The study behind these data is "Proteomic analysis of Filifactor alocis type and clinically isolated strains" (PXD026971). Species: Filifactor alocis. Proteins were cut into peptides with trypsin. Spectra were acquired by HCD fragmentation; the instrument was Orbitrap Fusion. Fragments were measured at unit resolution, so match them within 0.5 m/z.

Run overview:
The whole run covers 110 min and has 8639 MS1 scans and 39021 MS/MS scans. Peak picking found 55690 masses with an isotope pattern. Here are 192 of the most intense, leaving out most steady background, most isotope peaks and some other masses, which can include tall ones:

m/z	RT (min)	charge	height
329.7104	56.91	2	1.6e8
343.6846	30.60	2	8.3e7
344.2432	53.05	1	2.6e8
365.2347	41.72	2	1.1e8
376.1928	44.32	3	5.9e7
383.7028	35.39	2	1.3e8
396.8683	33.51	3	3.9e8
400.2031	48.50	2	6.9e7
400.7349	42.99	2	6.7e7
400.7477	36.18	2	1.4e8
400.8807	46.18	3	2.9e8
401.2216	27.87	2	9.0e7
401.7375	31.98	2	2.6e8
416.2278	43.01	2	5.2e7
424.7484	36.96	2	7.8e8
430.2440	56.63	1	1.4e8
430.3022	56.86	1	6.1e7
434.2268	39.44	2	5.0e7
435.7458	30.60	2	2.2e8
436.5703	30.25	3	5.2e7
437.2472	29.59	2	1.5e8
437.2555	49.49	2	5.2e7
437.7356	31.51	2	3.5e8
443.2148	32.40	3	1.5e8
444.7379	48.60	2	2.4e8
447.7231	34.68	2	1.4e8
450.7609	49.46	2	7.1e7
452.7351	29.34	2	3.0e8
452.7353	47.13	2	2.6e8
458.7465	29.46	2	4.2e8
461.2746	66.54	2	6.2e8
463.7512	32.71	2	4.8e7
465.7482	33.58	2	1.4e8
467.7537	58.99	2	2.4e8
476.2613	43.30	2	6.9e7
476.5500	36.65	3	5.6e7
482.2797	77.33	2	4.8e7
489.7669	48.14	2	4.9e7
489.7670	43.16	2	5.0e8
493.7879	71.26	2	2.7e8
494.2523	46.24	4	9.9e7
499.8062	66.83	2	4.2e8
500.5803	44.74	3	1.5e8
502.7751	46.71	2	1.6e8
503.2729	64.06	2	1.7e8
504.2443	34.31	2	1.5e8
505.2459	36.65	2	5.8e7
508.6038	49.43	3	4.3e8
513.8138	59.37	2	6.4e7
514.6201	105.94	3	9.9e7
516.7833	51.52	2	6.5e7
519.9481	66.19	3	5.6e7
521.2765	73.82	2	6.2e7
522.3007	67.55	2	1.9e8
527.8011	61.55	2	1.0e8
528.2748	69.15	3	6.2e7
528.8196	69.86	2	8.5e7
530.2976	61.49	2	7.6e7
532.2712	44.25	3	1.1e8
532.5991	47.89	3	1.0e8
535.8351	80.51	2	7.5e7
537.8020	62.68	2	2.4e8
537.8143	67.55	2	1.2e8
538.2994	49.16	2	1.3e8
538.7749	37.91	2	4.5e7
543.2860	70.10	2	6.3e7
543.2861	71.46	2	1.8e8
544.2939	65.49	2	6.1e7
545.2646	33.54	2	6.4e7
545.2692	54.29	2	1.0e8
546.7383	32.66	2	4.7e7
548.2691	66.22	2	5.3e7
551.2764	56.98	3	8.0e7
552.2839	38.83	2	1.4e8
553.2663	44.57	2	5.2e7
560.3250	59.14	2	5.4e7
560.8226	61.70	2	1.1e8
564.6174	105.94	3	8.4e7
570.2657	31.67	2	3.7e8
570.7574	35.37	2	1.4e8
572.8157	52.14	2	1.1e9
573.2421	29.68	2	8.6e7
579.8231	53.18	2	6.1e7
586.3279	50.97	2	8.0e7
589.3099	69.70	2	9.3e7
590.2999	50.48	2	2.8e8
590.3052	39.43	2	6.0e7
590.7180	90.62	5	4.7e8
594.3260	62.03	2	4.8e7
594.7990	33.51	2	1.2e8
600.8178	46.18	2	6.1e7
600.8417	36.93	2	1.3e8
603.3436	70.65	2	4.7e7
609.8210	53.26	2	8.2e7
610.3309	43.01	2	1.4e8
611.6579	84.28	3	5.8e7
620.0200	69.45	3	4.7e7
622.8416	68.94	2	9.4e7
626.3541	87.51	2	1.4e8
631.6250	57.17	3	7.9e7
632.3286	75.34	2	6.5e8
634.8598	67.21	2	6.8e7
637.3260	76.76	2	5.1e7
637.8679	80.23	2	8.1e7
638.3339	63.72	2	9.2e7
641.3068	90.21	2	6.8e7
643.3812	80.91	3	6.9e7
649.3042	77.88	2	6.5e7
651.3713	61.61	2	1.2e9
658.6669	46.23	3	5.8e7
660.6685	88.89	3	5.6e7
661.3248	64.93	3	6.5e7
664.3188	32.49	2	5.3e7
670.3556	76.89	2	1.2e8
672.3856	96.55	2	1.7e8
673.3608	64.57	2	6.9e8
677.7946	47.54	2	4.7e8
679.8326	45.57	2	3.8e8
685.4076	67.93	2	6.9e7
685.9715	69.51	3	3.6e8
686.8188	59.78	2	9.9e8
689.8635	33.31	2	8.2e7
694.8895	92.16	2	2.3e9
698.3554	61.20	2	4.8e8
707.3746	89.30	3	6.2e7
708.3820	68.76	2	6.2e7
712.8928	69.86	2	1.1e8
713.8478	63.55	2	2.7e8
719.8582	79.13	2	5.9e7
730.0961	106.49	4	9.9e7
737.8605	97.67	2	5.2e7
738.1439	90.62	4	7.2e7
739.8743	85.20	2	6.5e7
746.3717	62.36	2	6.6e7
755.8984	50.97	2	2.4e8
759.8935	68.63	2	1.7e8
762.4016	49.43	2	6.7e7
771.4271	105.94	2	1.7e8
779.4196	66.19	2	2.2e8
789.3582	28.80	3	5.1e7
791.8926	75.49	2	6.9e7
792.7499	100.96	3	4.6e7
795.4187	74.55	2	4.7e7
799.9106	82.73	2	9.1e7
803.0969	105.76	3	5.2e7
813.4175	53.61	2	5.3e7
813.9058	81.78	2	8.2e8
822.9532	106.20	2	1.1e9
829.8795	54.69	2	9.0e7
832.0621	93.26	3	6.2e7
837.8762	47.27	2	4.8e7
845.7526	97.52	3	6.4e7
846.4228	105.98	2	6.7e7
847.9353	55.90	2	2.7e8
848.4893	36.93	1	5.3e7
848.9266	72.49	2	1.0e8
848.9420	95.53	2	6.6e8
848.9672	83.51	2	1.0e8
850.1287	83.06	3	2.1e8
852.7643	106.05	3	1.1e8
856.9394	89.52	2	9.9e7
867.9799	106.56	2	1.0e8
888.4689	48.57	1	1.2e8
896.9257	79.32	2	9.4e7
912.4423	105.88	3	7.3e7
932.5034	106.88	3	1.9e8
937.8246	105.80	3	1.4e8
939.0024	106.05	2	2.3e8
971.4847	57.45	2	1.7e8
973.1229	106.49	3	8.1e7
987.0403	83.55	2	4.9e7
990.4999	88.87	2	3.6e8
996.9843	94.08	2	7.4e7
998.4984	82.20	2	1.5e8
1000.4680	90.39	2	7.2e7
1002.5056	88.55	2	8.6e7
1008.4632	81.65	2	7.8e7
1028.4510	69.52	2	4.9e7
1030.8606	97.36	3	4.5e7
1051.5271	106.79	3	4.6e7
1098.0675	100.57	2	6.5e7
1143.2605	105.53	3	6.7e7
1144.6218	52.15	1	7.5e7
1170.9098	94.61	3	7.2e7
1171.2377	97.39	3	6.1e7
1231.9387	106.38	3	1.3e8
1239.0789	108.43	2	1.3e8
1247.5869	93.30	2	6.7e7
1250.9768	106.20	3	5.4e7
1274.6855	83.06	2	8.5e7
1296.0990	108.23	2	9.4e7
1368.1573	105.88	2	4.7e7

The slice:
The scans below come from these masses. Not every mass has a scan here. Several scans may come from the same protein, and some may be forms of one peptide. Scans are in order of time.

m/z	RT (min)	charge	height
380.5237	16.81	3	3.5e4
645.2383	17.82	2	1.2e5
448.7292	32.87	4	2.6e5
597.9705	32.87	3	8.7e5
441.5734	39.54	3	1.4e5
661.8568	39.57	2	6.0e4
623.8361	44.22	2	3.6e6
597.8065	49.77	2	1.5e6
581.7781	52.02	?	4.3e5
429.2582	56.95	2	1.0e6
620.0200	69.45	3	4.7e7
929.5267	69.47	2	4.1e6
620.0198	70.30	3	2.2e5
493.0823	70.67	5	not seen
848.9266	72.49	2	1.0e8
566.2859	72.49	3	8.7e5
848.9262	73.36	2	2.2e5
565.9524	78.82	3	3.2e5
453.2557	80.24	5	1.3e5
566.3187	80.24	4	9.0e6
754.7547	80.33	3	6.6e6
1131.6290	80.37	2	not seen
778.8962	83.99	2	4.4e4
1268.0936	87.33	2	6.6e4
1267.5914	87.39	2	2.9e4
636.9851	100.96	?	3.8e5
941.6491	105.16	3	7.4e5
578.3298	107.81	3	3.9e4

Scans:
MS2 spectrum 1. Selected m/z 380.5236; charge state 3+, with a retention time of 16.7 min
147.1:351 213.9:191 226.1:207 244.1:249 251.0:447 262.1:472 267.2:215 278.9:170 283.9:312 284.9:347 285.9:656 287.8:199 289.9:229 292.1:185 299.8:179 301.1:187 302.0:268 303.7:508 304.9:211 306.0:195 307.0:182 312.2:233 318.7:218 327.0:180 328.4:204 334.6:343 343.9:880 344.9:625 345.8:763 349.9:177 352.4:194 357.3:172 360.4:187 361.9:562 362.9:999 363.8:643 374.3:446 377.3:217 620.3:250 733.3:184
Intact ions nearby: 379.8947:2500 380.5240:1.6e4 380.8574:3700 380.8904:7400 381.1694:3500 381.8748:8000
Annotation: no assignments
Top hit: none found

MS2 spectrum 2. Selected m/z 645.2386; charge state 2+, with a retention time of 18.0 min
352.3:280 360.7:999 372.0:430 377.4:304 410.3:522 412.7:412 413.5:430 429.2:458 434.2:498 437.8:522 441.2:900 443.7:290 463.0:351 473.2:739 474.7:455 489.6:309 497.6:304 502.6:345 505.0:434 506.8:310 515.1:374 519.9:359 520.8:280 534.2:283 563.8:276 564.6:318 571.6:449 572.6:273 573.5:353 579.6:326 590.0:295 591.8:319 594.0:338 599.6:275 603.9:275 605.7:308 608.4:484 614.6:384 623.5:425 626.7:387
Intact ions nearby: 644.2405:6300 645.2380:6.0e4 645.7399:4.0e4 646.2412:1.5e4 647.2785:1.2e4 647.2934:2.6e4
Annotation: no assignments
Top hit: no confident match

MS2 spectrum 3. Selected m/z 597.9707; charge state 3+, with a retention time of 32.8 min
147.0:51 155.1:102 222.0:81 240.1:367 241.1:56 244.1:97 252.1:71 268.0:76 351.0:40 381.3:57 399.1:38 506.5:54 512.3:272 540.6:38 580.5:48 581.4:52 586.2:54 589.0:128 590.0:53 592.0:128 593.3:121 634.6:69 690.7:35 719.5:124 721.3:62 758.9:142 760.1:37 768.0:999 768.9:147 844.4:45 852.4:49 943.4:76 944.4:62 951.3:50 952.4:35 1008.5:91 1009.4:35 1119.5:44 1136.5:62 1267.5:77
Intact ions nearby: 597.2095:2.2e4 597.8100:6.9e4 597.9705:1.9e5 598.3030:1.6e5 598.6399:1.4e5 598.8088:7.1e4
Annotation:
147.0 y1
381.3 y3
593.3 y5
721.3 y6
1008.5 y9
1136.5 y10
1267.5 y11
634.6 y11^2
719.5 y13^2
768.0 y14^2
512.3 y14^3
1119.5 y10-NH3
758.9 y14-H2O^2
240.1 b2-H2O
1009.4 y9 iso1
Top hit: EKPGIMQGTEKPDYAK (confident, 99%)
Protein: Putative K(+)-stimulated pyrophosphate-energized sodium pump (hppA, D6GSK4)

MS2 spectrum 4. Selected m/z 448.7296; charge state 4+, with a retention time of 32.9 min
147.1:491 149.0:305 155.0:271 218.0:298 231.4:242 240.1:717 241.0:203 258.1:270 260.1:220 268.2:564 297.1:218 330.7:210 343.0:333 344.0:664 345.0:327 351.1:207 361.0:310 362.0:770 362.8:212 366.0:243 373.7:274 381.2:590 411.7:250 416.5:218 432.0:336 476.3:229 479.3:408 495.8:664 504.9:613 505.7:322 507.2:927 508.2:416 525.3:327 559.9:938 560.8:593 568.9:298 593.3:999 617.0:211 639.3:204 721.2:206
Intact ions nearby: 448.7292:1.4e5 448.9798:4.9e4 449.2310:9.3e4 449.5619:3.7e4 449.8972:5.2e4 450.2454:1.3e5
Same neutral mass as scan 3, at another charge and at about the same time. Shared peaks include scan 3's y1, y3, y5 and y6.
Annotation:
147.1 y1
218.0 y2
381.2 y3
593.3 y5
297.1 y5^2
721.2 y6
476.3 y8^2
504.9 y9^2
568.9 y10^2
258.1 b2
525.3 b5
240.1 b2-H2O
507.2 b5-H2O
639.3 b6-NH3
508.2 b5-H2O iso1
Top hit: EKPGIMQGTEKPDYAK (confident, 99%)
Protein: Putative K(+)-stimulated pyrophosphate-energized sodium pump (hppA, D6GSK4)

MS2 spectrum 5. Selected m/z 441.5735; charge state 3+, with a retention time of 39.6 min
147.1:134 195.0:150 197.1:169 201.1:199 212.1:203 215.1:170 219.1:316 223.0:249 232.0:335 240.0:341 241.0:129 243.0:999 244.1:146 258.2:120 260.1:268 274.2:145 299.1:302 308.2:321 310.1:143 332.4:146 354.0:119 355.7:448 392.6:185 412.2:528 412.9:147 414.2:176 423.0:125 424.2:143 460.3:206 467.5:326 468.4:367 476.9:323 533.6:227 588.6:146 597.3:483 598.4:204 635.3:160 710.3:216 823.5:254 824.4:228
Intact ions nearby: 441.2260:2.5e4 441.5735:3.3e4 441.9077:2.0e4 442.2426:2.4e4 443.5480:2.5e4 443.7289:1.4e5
Annotation:
147.1 y1
332.4 y3
460.3 y4
299.1 y5^2
710.3 y6
355.7 y6^2
823.5 y7
412.2 y7^2
476.9 y8^2
533.6 y9^2
258.2 b2
240.0 b2-H2O
597.3 y5 or y10^2
Top hit: EQIELLHQQGK (confident, 99%)
Protein: Glycoside-hydrolase family GH114 TIM-barrel domain-containing protein (HMPREF0389_00924, D6GQE9)

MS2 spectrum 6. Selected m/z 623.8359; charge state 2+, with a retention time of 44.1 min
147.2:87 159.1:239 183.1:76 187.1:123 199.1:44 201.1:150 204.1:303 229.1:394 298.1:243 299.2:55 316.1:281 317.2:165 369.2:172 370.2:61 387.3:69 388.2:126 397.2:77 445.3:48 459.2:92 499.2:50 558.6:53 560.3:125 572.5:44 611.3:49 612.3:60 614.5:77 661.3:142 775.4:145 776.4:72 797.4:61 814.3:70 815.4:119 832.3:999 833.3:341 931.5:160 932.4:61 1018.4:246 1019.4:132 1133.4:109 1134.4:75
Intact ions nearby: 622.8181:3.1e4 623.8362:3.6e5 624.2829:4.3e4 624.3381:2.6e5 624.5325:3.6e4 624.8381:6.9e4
Annotation:
147.2 y1
204.1 y2
317.2 y3
388.2 y4
459.2 y5
560.3 y6
661.3 y7
775.4 y8
832.3 y9
931.5 y10
1018.4 y11
1133.4 y12
229.1 b2
316.1 b3
187.1 y2-NH3
814.3 y9-H2O
815.4 y9-NH3
298.1 b3-H2O
397.2 b4-H2O
201.1 a2
387.3 a4
776.4 y8 iso1
833.3 y9 iso1
932.4 y10 iso1
1019.4 y11 iso1
1134.4 y12 iso1
Top hit: LDSVGNTTAAIGK (confident, 99%)
Protein: Putative K(+)-stimulated pyrophosphate-energized sodium pump (hppA, D6GSK4)

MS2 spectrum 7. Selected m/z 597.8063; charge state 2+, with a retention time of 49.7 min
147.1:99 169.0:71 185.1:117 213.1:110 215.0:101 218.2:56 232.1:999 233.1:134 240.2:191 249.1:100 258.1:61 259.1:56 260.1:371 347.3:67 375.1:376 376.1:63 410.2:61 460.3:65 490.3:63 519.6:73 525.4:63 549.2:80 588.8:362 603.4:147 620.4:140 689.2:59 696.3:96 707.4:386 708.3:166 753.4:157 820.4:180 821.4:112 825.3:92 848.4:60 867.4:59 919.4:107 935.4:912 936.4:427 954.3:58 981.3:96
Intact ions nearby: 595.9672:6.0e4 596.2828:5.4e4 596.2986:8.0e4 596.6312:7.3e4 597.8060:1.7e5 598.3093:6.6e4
Annotation:
147.1 y1
347.3 y3
620.4 y6
707.4 y7
820.4 y8
935.4 y9
375.1 b3
848.4 b8
603.4 y6-NH3
689.2 y7-H2O
232.1 a2
460.3 a4
260.1 b2 or y2
588.8 precursor-H2O^2
376.1 b3 iso1
708.3 y7 iso1
821.4 y8 iso1
936.4 y9 iso1
Top hit: C(cam)VDISTTASLK (confident, 99%)
Protein: Putative K(+)-stimulated pyrophosphate-energized sodium pump (hppA, D6GSK4)

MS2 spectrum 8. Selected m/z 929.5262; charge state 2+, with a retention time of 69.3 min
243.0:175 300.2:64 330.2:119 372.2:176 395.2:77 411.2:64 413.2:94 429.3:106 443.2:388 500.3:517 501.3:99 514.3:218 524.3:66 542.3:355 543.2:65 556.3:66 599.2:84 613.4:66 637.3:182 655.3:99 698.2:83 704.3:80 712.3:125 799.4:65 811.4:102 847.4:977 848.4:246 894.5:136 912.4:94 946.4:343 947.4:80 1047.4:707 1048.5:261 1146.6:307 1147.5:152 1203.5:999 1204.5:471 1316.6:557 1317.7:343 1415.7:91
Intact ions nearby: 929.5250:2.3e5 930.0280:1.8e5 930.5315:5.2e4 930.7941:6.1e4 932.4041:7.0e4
Annotation:
500.3 y5
847.4 y8
946.4 y9
1047.4 y10
1146.6 y11
1203.5 y12
1316.6 y13
1415.7 y14
243.0 b2
372.2 b3
443.2 b4
542.3 b5
655.3 b6
712.3 b7
811.4 b8
912.4 b9
799.4 y16-H2O^2
894.5 b9-H2O
514.3 a5
637.3 y6 or b6-H2O
501.3 y5 iso1
543.2 b5 iso1
848.4 y8 iso1
947.4 y9 iso1
1048.5 y10 iso1
1147.5 y11 iso1
1204.5 y12 iso1
1317.7 y13 iso1
Top hit: LEEAVLGVTVPLHPGAQK (confident, 99%)
Protein: TRAP transporter solute receptor, TAXI family (HMPREF0389_00704, D6GPT1)

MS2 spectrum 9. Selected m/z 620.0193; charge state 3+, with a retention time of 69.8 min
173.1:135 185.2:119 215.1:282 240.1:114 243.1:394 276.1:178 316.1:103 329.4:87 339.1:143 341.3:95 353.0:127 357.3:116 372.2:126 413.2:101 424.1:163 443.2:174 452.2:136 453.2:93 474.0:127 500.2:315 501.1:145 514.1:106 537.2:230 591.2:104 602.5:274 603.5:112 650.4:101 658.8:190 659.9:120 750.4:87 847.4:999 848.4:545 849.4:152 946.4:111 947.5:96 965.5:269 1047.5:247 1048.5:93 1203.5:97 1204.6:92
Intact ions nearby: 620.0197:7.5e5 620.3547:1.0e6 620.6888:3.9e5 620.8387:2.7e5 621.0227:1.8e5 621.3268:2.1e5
The same neutral mass as scan 8, in a different charge state and at about the same time. The peaks in common include that scan's b2, b3, b4, y5, y8, y9, y10 and y12.
Annotation:
500.2 y5
750.4 y7
847.4 y8
946.4 y9
474.0 y9^2
316.1 y9^3
1047.5 y10
1203.5 y12
658.8 y13^2
243.1 b2
372.2 b3
443.2 b4
215.1 a2
602.5 y12^2 or b12-H2O^2
848.4 y8 iso1
1048.5 y10 iso1
1204.6 y12 iso1
Top hit: LEEAVLGVTVPLHPGAQK (confident, 99%)
Protein: TRAP transporter solute receptor, TAXI family (HMPREF0389_00704, D6GPT1)

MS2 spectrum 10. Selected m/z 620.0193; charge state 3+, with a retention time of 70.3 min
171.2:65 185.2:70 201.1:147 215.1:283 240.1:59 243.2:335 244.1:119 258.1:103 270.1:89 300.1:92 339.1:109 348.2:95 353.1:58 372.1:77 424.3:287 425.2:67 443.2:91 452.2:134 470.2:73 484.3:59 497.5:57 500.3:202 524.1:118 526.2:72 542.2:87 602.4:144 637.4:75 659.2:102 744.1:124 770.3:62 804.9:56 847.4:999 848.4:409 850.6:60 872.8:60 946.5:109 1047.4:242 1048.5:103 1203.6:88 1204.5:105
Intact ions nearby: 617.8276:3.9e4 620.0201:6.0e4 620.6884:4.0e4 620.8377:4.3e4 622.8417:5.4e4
Same precursor as scan 9. Recurring here: scan 9's b3, b4, y5, y8, y9, y10, y12 and y13^2.
Annotation:
500.3 y5
847.4 y8
424.3 y8^2
946.5 y9
1047.4 y10
1203.6 y12
659.2 y13^2
744.1 y15^2
872.8 y17^2
243.2 b2
372.1 b3
443.2 b4
542.2 b5
258.1 y2-NH3
497.5 b10-H2O^2
215.1 a2
524.1 y10^2 or b5-H2O
602.4 y12^2 or b12-H2O^2
848.4 y8 iso1
1048.5 y10 iso1
Top hit: LEEAVLGVTVPLHPGAQK (confident, 99%)
Protein: TRAP transporter solute receptor, TAXI family (HMPREF0389_00704, D6GPT1)

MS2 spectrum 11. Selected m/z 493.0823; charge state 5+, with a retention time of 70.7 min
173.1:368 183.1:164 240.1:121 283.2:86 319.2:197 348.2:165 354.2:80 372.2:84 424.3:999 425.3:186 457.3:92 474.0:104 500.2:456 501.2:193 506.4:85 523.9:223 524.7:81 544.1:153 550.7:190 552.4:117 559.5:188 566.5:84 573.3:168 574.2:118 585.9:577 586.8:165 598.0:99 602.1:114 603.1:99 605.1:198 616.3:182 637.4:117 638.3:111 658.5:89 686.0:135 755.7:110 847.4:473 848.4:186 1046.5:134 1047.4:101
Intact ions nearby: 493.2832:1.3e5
Compared with scan 8, the neutral mass is about 603.34 Da heavier. Shared peaks include scan 8's y5 and y8. Shifted by that mass: that scan's b4 to 1046.5 (b9 here).
Annotation:
500.2 y5
637.4 y6
319.2 y6^2
847.4 y8
474.0 y9^2
1046.5 b9
523.9 b9^2
573.3 b10^2
658.5 b12^2
183.1 b2-NH3
501.2 y5 iso1
848.4 y8 iso1
Top hit: AKEFKLEEAVLGVTVPLHPGAQK (confident, 99%)
Protein: TRAP transporter solute receptor, TAXI family (HMPREF0389_00704, D6GPT1)

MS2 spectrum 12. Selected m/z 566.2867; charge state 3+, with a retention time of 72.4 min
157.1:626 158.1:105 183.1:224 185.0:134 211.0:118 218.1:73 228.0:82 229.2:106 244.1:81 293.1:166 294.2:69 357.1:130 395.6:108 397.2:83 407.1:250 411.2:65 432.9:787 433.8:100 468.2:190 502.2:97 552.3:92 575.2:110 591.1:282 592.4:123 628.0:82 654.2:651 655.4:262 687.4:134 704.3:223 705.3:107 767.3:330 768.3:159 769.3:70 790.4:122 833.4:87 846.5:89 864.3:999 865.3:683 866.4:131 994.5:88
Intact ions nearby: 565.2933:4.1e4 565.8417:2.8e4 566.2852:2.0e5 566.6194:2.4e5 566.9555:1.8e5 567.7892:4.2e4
Annotation:
218.1 y2
468.2 y4
654.2 y6
767.3 y7
864.3 y8
432.9 y8^2
185.0 b2
591.1 b5
704.3 b6
833.4 b7
157.1 a2
655.4 y6 iso1
705.3 b6 iso1
768.3 y7 iso1
865.3 y8 iso1
Top hit: AIYENLEPLGESYAK (confident, 99%)
Protein: TRAP transporter solute receptor, TAXI family (HMPREF0389_00704, D6GPT1)

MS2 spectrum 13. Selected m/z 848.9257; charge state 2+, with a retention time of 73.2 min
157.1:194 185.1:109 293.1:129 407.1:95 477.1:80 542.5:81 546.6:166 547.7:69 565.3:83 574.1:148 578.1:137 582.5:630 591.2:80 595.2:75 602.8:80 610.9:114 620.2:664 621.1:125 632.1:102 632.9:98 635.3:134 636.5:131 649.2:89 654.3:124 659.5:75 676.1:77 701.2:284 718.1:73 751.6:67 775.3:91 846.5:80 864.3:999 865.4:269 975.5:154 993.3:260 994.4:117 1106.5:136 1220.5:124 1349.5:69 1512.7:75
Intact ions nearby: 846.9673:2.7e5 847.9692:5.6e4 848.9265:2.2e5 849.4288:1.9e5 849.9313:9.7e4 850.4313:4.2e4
The same neutral mass as scan 12, at another charge. The peaks in common include scan 12's b2, b5, y6 and y8.
Annotation:
654.3 y6
864.3 y8
993.3 y9
1106.5 y10
1220.5 y11
610.9 y11^2
1349.5 y12
1512.7 y13
185.1 b2
477.1 b4
591.2 b5
846.5 y8-H2O
975.5 y9-H2O
574.1 b5-NH3
157.1 a2
865.4 y8 iso1
994.4 y9 iso1
Top hit: AIYENLEPLGESYAK (confident, 99%)
Protein: TRAP transporter solute receptor, TAXI family (HMPREF0389_00704, D6GPT1)

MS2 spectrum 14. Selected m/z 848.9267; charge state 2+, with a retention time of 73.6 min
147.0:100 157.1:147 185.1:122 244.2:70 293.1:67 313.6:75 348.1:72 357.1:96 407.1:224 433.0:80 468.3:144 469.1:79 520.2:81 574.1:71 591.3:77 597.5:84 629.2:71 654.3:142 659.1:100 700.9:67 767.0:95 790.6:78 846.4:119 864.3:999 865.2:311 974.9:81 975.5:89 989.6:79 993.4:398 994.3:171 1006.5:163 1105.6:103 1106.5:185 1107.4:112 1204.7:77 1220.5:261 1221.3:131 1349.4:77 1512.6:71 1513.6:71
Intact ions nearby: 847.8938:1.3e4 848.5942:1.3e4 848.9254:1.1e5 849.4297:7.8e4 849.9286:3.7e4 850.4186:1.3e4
Same neutral mass as scan 12, at another charge. Recurring here: scan 12's b2, b5, y4, y6, y8 and y8^2.
Annotation:
147.0 y1
468.3 y4
654.3 y6
864.3 y8
433.0 y8^2
993.4 y9
1106.5 y10
1220.5 y11
1349.4 y12
1512.6 y13
185.1 b2
348.1 b3
591.3 b5
846.4 y8-H2O
975.5 y9-H2O
574.1 b5-NH3
157.1 a2
865.2 y8 iso1
994.3 y9 iso1
1107.4 y10 iso1
1221.3 y11 iso1
1513.6 y13 iso1
Top hit: AIYENLEPLGESYAK (confident, 99%)
Protein: TRAP transporter solute receptor, TAXI family (HMPREF0389_00704, D6GPT1)

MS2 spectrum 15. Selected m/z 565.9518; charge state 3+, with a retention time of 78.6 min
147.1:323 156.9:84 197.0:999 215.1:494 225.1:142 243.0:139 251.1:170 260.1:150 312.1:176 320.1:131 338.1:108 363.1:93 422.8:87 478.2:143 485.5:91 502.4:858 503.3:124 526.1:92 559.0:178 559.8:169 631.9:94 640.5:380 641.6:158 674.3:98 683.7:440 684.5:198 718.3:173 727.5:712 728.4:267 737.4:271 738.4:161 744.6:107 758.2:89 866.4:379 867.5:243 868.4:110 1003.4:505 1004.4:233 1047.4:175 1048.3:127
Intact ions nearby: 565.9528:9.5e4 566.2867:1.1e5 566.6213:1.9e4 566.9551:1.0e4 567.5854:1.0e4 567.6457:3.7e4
Annotation:
147.1 y1
260.1 y2
478.2 y4
737.4 y7
866.4 y8
1003.4 y9
502.4 y9^2
559.0 y10^2
640.5 y11^2
683.7 y12^2
727.5 y13^2
485.5 y13^3
225.1 b2-H2O
312.1 b3-H2O
215.1 a2
738.4 y7 iso1
867.5 y8 iso1
1004.4 y9 iso1
Top hit: EISSYIHEGAMAFLK (confident, 99%)
Protein: Putative K(+)-stimulated pyrophosphate-energized sodium pump (hppA, D6GSK4)

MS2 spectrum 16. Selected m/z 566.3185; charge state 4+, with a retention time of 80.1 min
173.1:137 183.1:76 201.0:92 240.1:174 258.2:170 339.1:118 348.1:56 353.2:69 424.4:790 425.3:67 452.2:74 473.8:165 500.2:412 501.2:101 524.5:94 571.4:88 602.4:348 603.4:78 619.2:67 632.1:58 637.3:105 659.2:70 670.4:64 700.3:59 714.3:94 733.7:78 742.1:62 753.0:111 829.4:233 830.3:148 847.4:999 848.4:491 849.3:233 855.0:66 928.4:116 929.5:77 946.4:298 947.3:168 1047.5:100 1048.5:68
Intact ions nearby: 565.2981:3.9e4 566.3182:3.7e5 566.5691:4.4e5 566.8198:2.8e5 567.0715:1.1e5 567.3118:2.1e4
Annotation:
500.2 y5
637.3 y6
1047.5 y10
524.5 y10^2
602.4 y12^2
258.2 y2-NH3
424.4 b7^2 or y8^2
473.8 b8^2 or y9^2
829.4 b7-H2O or y8-H2O
847.4 y8 or b7
928.4 b8-H2O or y9-H2O
946.4 b8 or y9
1048.5 y10 iso1
Top hit: EFKLEEAVLGVTVPLHPGAQK (probable, 90%)
Protein: TRAP transporter solute receptor, TAXI family (HMPREF0389_00704, D6GPT1)

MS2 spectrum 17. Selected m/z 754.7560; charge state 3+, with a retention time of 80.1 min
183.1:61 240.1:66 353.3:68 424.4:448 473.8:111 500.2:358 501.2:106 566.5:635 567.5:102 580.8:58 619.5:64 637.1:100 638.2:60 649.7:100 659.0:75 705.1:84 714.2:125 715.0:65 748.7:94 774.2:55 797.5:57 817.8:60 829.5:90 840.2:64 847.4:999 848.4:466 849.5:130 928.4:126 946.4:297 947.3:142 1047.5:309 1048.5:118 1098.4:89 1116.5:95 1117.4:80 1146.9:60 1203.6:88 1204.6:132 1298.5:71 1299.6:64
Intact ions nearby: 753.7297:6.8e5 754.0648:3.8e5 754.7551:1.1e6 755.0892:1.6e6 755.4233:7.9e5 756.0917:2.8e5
The same neutral mass as scan 16, at another charge and at about the same time. Recurring here: scan 16's y5, y6 and y10.
Annotation:
500.2 y5
637.1 y6
847.4 y8
1047.5 y10
1203.6 y12
1116.5 b10
829.5 y8-H2O
1098.4 b10-H2O
424.4 b7^2 or y8^2
473.8 b8^2 or y9^2
649.7 b12-H2O^2 or y13-H2O^2
928.4 b8-H2O or y9-H2O
946.4 b8 or y9
748.7 precursor-H2O^3
848.4 y8 iso1
1048.5 y10 iso1
1117.4 b10 iso1
Top hit: EFKLEEAVLGVTVPLHPGAQK (probable, 90%)
Protein: TRAP transporter solute receptor, TAXI family (HMPREF0389_00704, D6GPT1)

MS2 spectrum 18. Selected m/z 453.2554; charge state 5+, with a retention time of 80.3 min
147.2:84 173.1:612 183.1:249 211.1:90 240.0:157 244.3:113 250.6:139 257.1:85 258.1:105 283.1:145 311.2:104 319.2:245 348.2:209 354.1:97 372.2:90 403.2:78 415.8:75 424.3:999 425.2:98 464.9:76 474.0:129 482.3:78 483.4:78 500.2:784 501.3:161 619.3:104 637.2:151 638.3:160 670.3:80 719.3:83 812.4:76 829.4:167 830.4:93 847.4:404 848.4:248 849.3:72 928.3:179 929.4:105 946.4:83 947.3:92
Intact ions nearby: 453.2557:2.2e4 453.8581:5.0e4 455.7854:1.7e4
Compared with scan 11, this peptide measures about 199.13 Da lighter. The peaks in common include that scan's y5, y6 and y6^2.
Annotation:
147.2 y1
403.2 y4
500.2 y5
637.2 y6
319.2 y6^2
257.1 y2-H2O
258.1 y2-NH3
482.3 y5-H2O
250.6 y5^2 or b4-H2O^2
424.3 b7^2 or y8^2
474.0 b8^2 or y9^2
619.3 y6-H2O or a5
829.4 b7-H2O or y8-H2O
847.4 y8 or b7
928.3 b8-H2O or y9-H2O
946.4 b8 or y9
501.3 y5 iso1
Top hit: EFKLEEAVLGVTVPLHPGAQK (probable, 90%)
Protein: TRAP transporter solute receptor, TAXI family (HMPREF0389_00704, D6GPT1)

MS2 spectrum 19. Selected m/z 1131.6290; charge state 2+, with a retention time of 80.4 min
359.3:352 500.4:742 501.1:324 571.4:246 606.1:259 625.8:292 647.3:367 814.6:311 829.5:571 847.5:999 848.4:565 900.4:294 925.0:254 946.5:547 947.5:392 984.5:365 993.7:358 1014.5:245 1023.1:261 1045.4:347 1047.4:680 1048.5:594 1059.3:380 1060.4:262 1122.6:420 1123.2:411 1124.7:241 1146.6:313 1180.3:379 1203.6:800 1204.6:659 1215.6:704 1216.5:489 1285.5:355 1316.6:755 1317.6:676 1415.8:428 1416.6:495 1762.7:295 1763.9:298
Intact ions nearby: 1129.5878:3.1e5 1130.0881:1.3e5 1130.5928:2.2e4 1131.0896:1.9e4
The same neutral mass as scan 17, in a different charge state and at about the same time. Recurring here: that scan's y5, y10 and y12.
Annotation:
500.4 y5
1047.4 y10
1146.6 y11
1203.6 y12
1415.8 y14
993.7 y19^2
647.3 b5
1215.6 b11
1762.7 b16
829.5 y8-H2O or b7-H2O
847.5 y8 or b7
946.5 y9 or b8
1316.6 y13 or b12
1122.6 precursor-H2O^2
1204.6 y12 iso1
1216.5 b11 iso1
1763.9 b16 iso1
Top hit: EFKLEEAVLGVTVPLHPGAQK (confident, 99%)
Protein: TRAP transporter solute receptor, TAXI family (HMPREF0389_00704, D6GPT1)

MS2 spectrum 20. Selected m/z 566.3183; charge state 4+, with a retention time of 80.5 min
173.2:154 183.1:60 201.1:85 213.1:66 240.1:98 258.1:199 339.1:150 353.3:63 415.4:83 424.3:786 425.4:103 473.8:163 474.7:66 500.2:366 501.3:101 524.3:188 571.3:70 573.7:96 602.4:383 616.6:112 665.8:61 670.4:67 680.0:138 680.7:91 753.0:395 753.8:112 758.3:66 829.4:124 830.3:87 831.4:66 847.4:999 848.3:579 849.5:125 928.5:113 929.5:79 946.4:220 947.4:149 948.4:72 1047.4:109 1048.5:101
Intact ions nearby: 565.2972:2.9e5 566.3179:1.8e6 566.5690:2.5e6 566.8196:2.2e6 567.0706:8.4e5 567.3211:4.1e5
Same precursor as scan 16 and at about the same time. Shared peaks include scan 16's y5, y10^2 and y12^2.
Annotation:
500.2 y5
524.3 y10^2
573.7 y11^2
602.4 y12^2
258.1 y2-NH3
758.3 b6-H2O
424.3 b7^2 or y8^2
473.8 b8^2 or y9^2
829.4 y8-H2O or b7-H2O
847.4 y8 or b7
928.5 y9-H2O or b8-H2O
946.4 y9 or b8
501.3 y5 iso1
Top hit: EFKLEEAVLGVTVPLHPGAQK (probable, 90%)
Protein: TRAP transporter solute receptor, TAXI family (HMPREF0389_00704, D6GPT1)

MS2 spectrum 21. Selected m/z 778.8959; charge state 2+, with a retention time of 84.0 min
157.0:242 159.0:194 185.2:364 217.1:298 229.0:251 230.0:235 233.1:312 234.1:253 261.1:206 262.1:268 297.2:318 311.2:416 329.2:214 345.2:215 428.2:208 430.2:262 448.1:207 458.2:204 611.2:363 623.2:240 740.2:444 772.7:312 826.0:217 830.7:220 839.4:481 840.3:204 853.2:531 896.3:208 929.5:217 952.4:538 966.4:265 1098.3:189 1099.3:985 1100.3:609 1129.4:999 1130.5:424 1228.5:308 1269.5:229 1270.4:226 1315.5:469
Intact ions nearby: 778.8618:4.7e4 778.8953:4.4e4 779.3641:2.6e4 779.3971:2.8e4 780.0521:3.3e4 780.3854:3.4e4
Annotation:
262.1 y2
448.1 y4
611.2 y5
740.2 y6
853.2 y7
966.4 y8
1129.4 y9
1228.5 y10
1315.5 y11
329.2 b4
428.2 b5
430.2 y4-H2O
311.2 b4-H2O
1130.5 y9 iso1
Top hit: AGLSVYLLEYGEDK (confident, 99%)
Protein: Glycoside-hydrolase family GH114 TIM-barrel domain-containing protein (HMPREF0389_00924, D6GQE9)

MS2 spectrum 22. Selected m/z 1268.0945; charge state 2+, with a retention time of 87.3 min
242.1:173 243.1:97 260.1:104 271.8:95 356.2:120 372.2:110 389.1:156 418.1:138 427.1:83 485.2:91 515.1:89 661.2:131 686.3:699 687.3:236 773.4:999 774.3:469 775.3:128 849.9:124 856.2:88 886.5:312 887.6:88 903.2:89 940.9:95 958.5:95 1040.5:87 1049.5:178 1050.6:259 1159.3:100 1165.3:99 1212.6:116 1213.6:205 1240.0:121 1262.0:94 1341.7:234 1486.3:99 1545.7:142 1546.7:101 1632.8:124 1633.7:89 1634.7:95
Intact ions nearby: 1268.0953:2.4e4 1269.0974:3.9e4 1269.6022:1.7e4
Annotation:
260.1 y2
389.1 y3
686.3 y6
773.4 y7
886.5 y8
1049.5 y9
1212.6 y10
1341.7 y11
1545.7 y13
1632.8 y14
242.1 b2
356.2 b3
485.2 b4
372.2 y3-NH3
687.3 y6 iso1
887.6 y8 iso1
1546.7 y13 iso1
1633.7 y14 iso1
Top hit: IQNEC(cam)EQSGFEYYISPSLELK at M+1 (confident, 99%)
Protein: Glycoside-hydrolase family GH114 TIM-barrel domain-containing protein (HMPREF0389_00924, D6GQE9)

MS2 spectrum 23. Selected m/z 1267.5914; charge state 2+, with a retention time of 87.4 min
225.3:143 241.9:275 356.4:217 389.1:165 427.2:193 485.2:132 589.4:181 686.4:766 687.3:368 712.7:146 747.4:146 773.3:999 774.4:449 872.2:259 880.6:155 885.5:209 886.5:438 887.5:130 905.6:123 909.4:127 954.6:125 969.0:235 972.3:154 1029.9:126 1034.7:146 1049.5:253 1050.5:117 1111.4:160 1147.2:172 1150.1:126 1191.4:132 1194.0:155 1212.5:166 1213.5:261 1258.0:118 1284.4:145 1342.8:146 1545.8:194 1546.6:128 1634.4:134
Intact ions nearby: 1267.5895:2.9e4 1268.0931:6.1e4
Annotation:
389.1 y3
589.4 y5
686.4 y6
773.3 y7
886.5 y8
1049.5 y9
1212.5 y10
1545.8 y13
1147.2 y19^2
241.9 b2
485.2 b4
972.3 b8-NH3
687.3 y6 iso1
887.5 y8 iso1
1050.5 y9 iso1
1546.6 y13 iso1
Top hit: IQNEC(cam)EQSGFEYYISPSLELK (confident, 99%)
Protein: Glycoside-hydrolase family GH114 TIM-barrel domain-containing protein (HMPREF0389_00924, D6GQE9)

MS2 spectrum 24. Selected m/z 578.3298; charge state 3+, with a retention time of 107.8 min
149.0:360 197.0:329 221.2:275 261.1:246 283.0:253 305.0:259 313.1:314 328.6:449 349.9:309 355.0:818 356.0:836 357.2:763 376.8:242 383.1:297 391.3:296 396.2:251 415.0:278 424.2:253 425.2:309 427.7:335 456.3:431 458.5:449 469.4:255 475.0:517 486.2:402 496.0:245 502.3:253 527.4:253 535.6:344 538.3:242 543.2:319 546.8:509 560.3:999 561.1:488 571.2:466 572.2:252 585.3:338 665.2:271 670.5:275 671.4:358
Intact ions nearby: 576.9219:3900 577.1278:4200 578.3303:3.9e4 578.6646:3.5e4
Annotation: no assignments
Top hit: unidentified

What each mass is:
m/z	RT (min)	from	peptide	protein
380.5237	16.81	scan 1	no label	-
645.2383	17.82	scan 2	no label	-
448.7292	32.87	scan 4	EKPGIMQGTEKPDYAK	hppA
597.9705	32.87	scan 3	EKPGIMQGTEKPDYAK	hppA
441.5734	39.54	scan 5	EQIELLHQQGK	Glycoside-hydrolase family GH114 TIM-barrel domain-containing protein (D6GQE9)
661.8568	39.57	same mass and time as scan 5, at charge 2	EQIELLHQQGK	Glycoside-hydrolase family GH114 TIM-barrel domain-containing protein (D6GQE9)
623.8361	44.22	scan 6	LDSVGNTTAAIGK	hppA
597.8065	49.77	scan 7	C(cam)VDISTTASLK	hppA
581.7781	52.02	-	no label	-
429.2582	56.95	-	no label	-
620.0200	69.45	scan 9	LEEAVLGVTVPLHPGAQK	TRAP transporter solute receptor, TAXI family (D6GPT1)
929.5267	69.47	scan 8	LEEAVLGVTVPLHPGAQK	TRAP transporter solute receptor, TAXI family (D6GPT1)
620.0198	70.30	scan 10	LEEAVLGVTVPLHPGAQK	TRAP transporter solute receptor, TAXI family (D6GPT1)
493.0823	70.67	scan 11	AKEFKLEEAVLGVTVPLHPGAQK	TRAP transporter solute receptor, TAXI family (D6GPT1)
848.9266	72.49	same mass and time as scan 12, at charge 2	AIYENLEPLGESYAK	TRAP transporter solute receptor, TAXI family (D6GPT1)
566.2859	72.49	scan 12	AIYENLEPLGESYAK	TRAP transporter solute receptor, TAXI family (D6GPT1)
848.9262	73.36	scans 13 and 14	AIYENLEPLGESYAK	TRAP transporter solute receptor, TAXI family (D6GPT1)
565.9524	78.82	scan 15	EISSYIHEGAMAFLK	hppA
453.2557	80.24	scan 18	EFKLEEAVLGVTVPLHPGAQK	TRAP transporter solute receptor, TAXI family (D6GPT1)
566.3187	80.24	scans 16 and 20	EFKLEEAVLGVTVPLHPGAQK	TRAP transporter solute receptor, TAXI family (D6GPT1)
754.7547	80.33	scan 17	EFKLEEAVLGVTVPLHPGAQK	TRAP transporter solute receptor, TAXI family (D6GPT1)
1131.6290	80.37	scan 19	EFKLEEAVLGVTVPLHPGAQK	TRAP transporter solute receptor, TAXI family (D6GPT1)
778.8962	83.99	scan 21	AGLSVYLLEYGEDK	Glycoside-hydrolase family GH114 TIM-barrel domain-containing protein (D6GQE9)
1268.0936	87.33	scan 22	IQNEC(cam)EQSGFEYYISPSLELK at M+1	Glycoside-hydrolase family GH114 TIM-barrel domain-containing protein (D6GQE9)
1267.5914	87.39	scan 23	IQNEC(cam)EQSGFEYYISPSLELK	Glycoside-hydrolase family GH114 TIM-barrel domain-containing protein (D6GQE9)
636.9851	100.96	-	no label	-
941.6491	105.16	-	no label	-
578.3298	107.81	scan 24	no label	-

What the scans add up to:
- Scans 3, 4, 6, 7 and 15: 4 peptides of Putative K(+)-stimulated pyrophosphate-energized sodium pump (hppA, D6GSK4). These scans cover residues 37-51, 441-453 and 526-552 of its 674 residues.
- Scans 5, 21, 22 and 23: 3 peptides of Glycoside-hydrolase family GH114 TIM-barrel domain-containing protein (HMPREF0389_00924, D6GQE9). These scans cover residues 64-74, 235-248 and 254-274 of its 274 residues.
- Scans 8, 9, 10, 11, 12, 13, 14, 16, 17, 18, 19 and 20: 4 peptides of TRAP transporter solute receptor, TAXI family (HMPREF0389_00704, D6GPT1). These scans cover residues 292-329 of its 337 residues.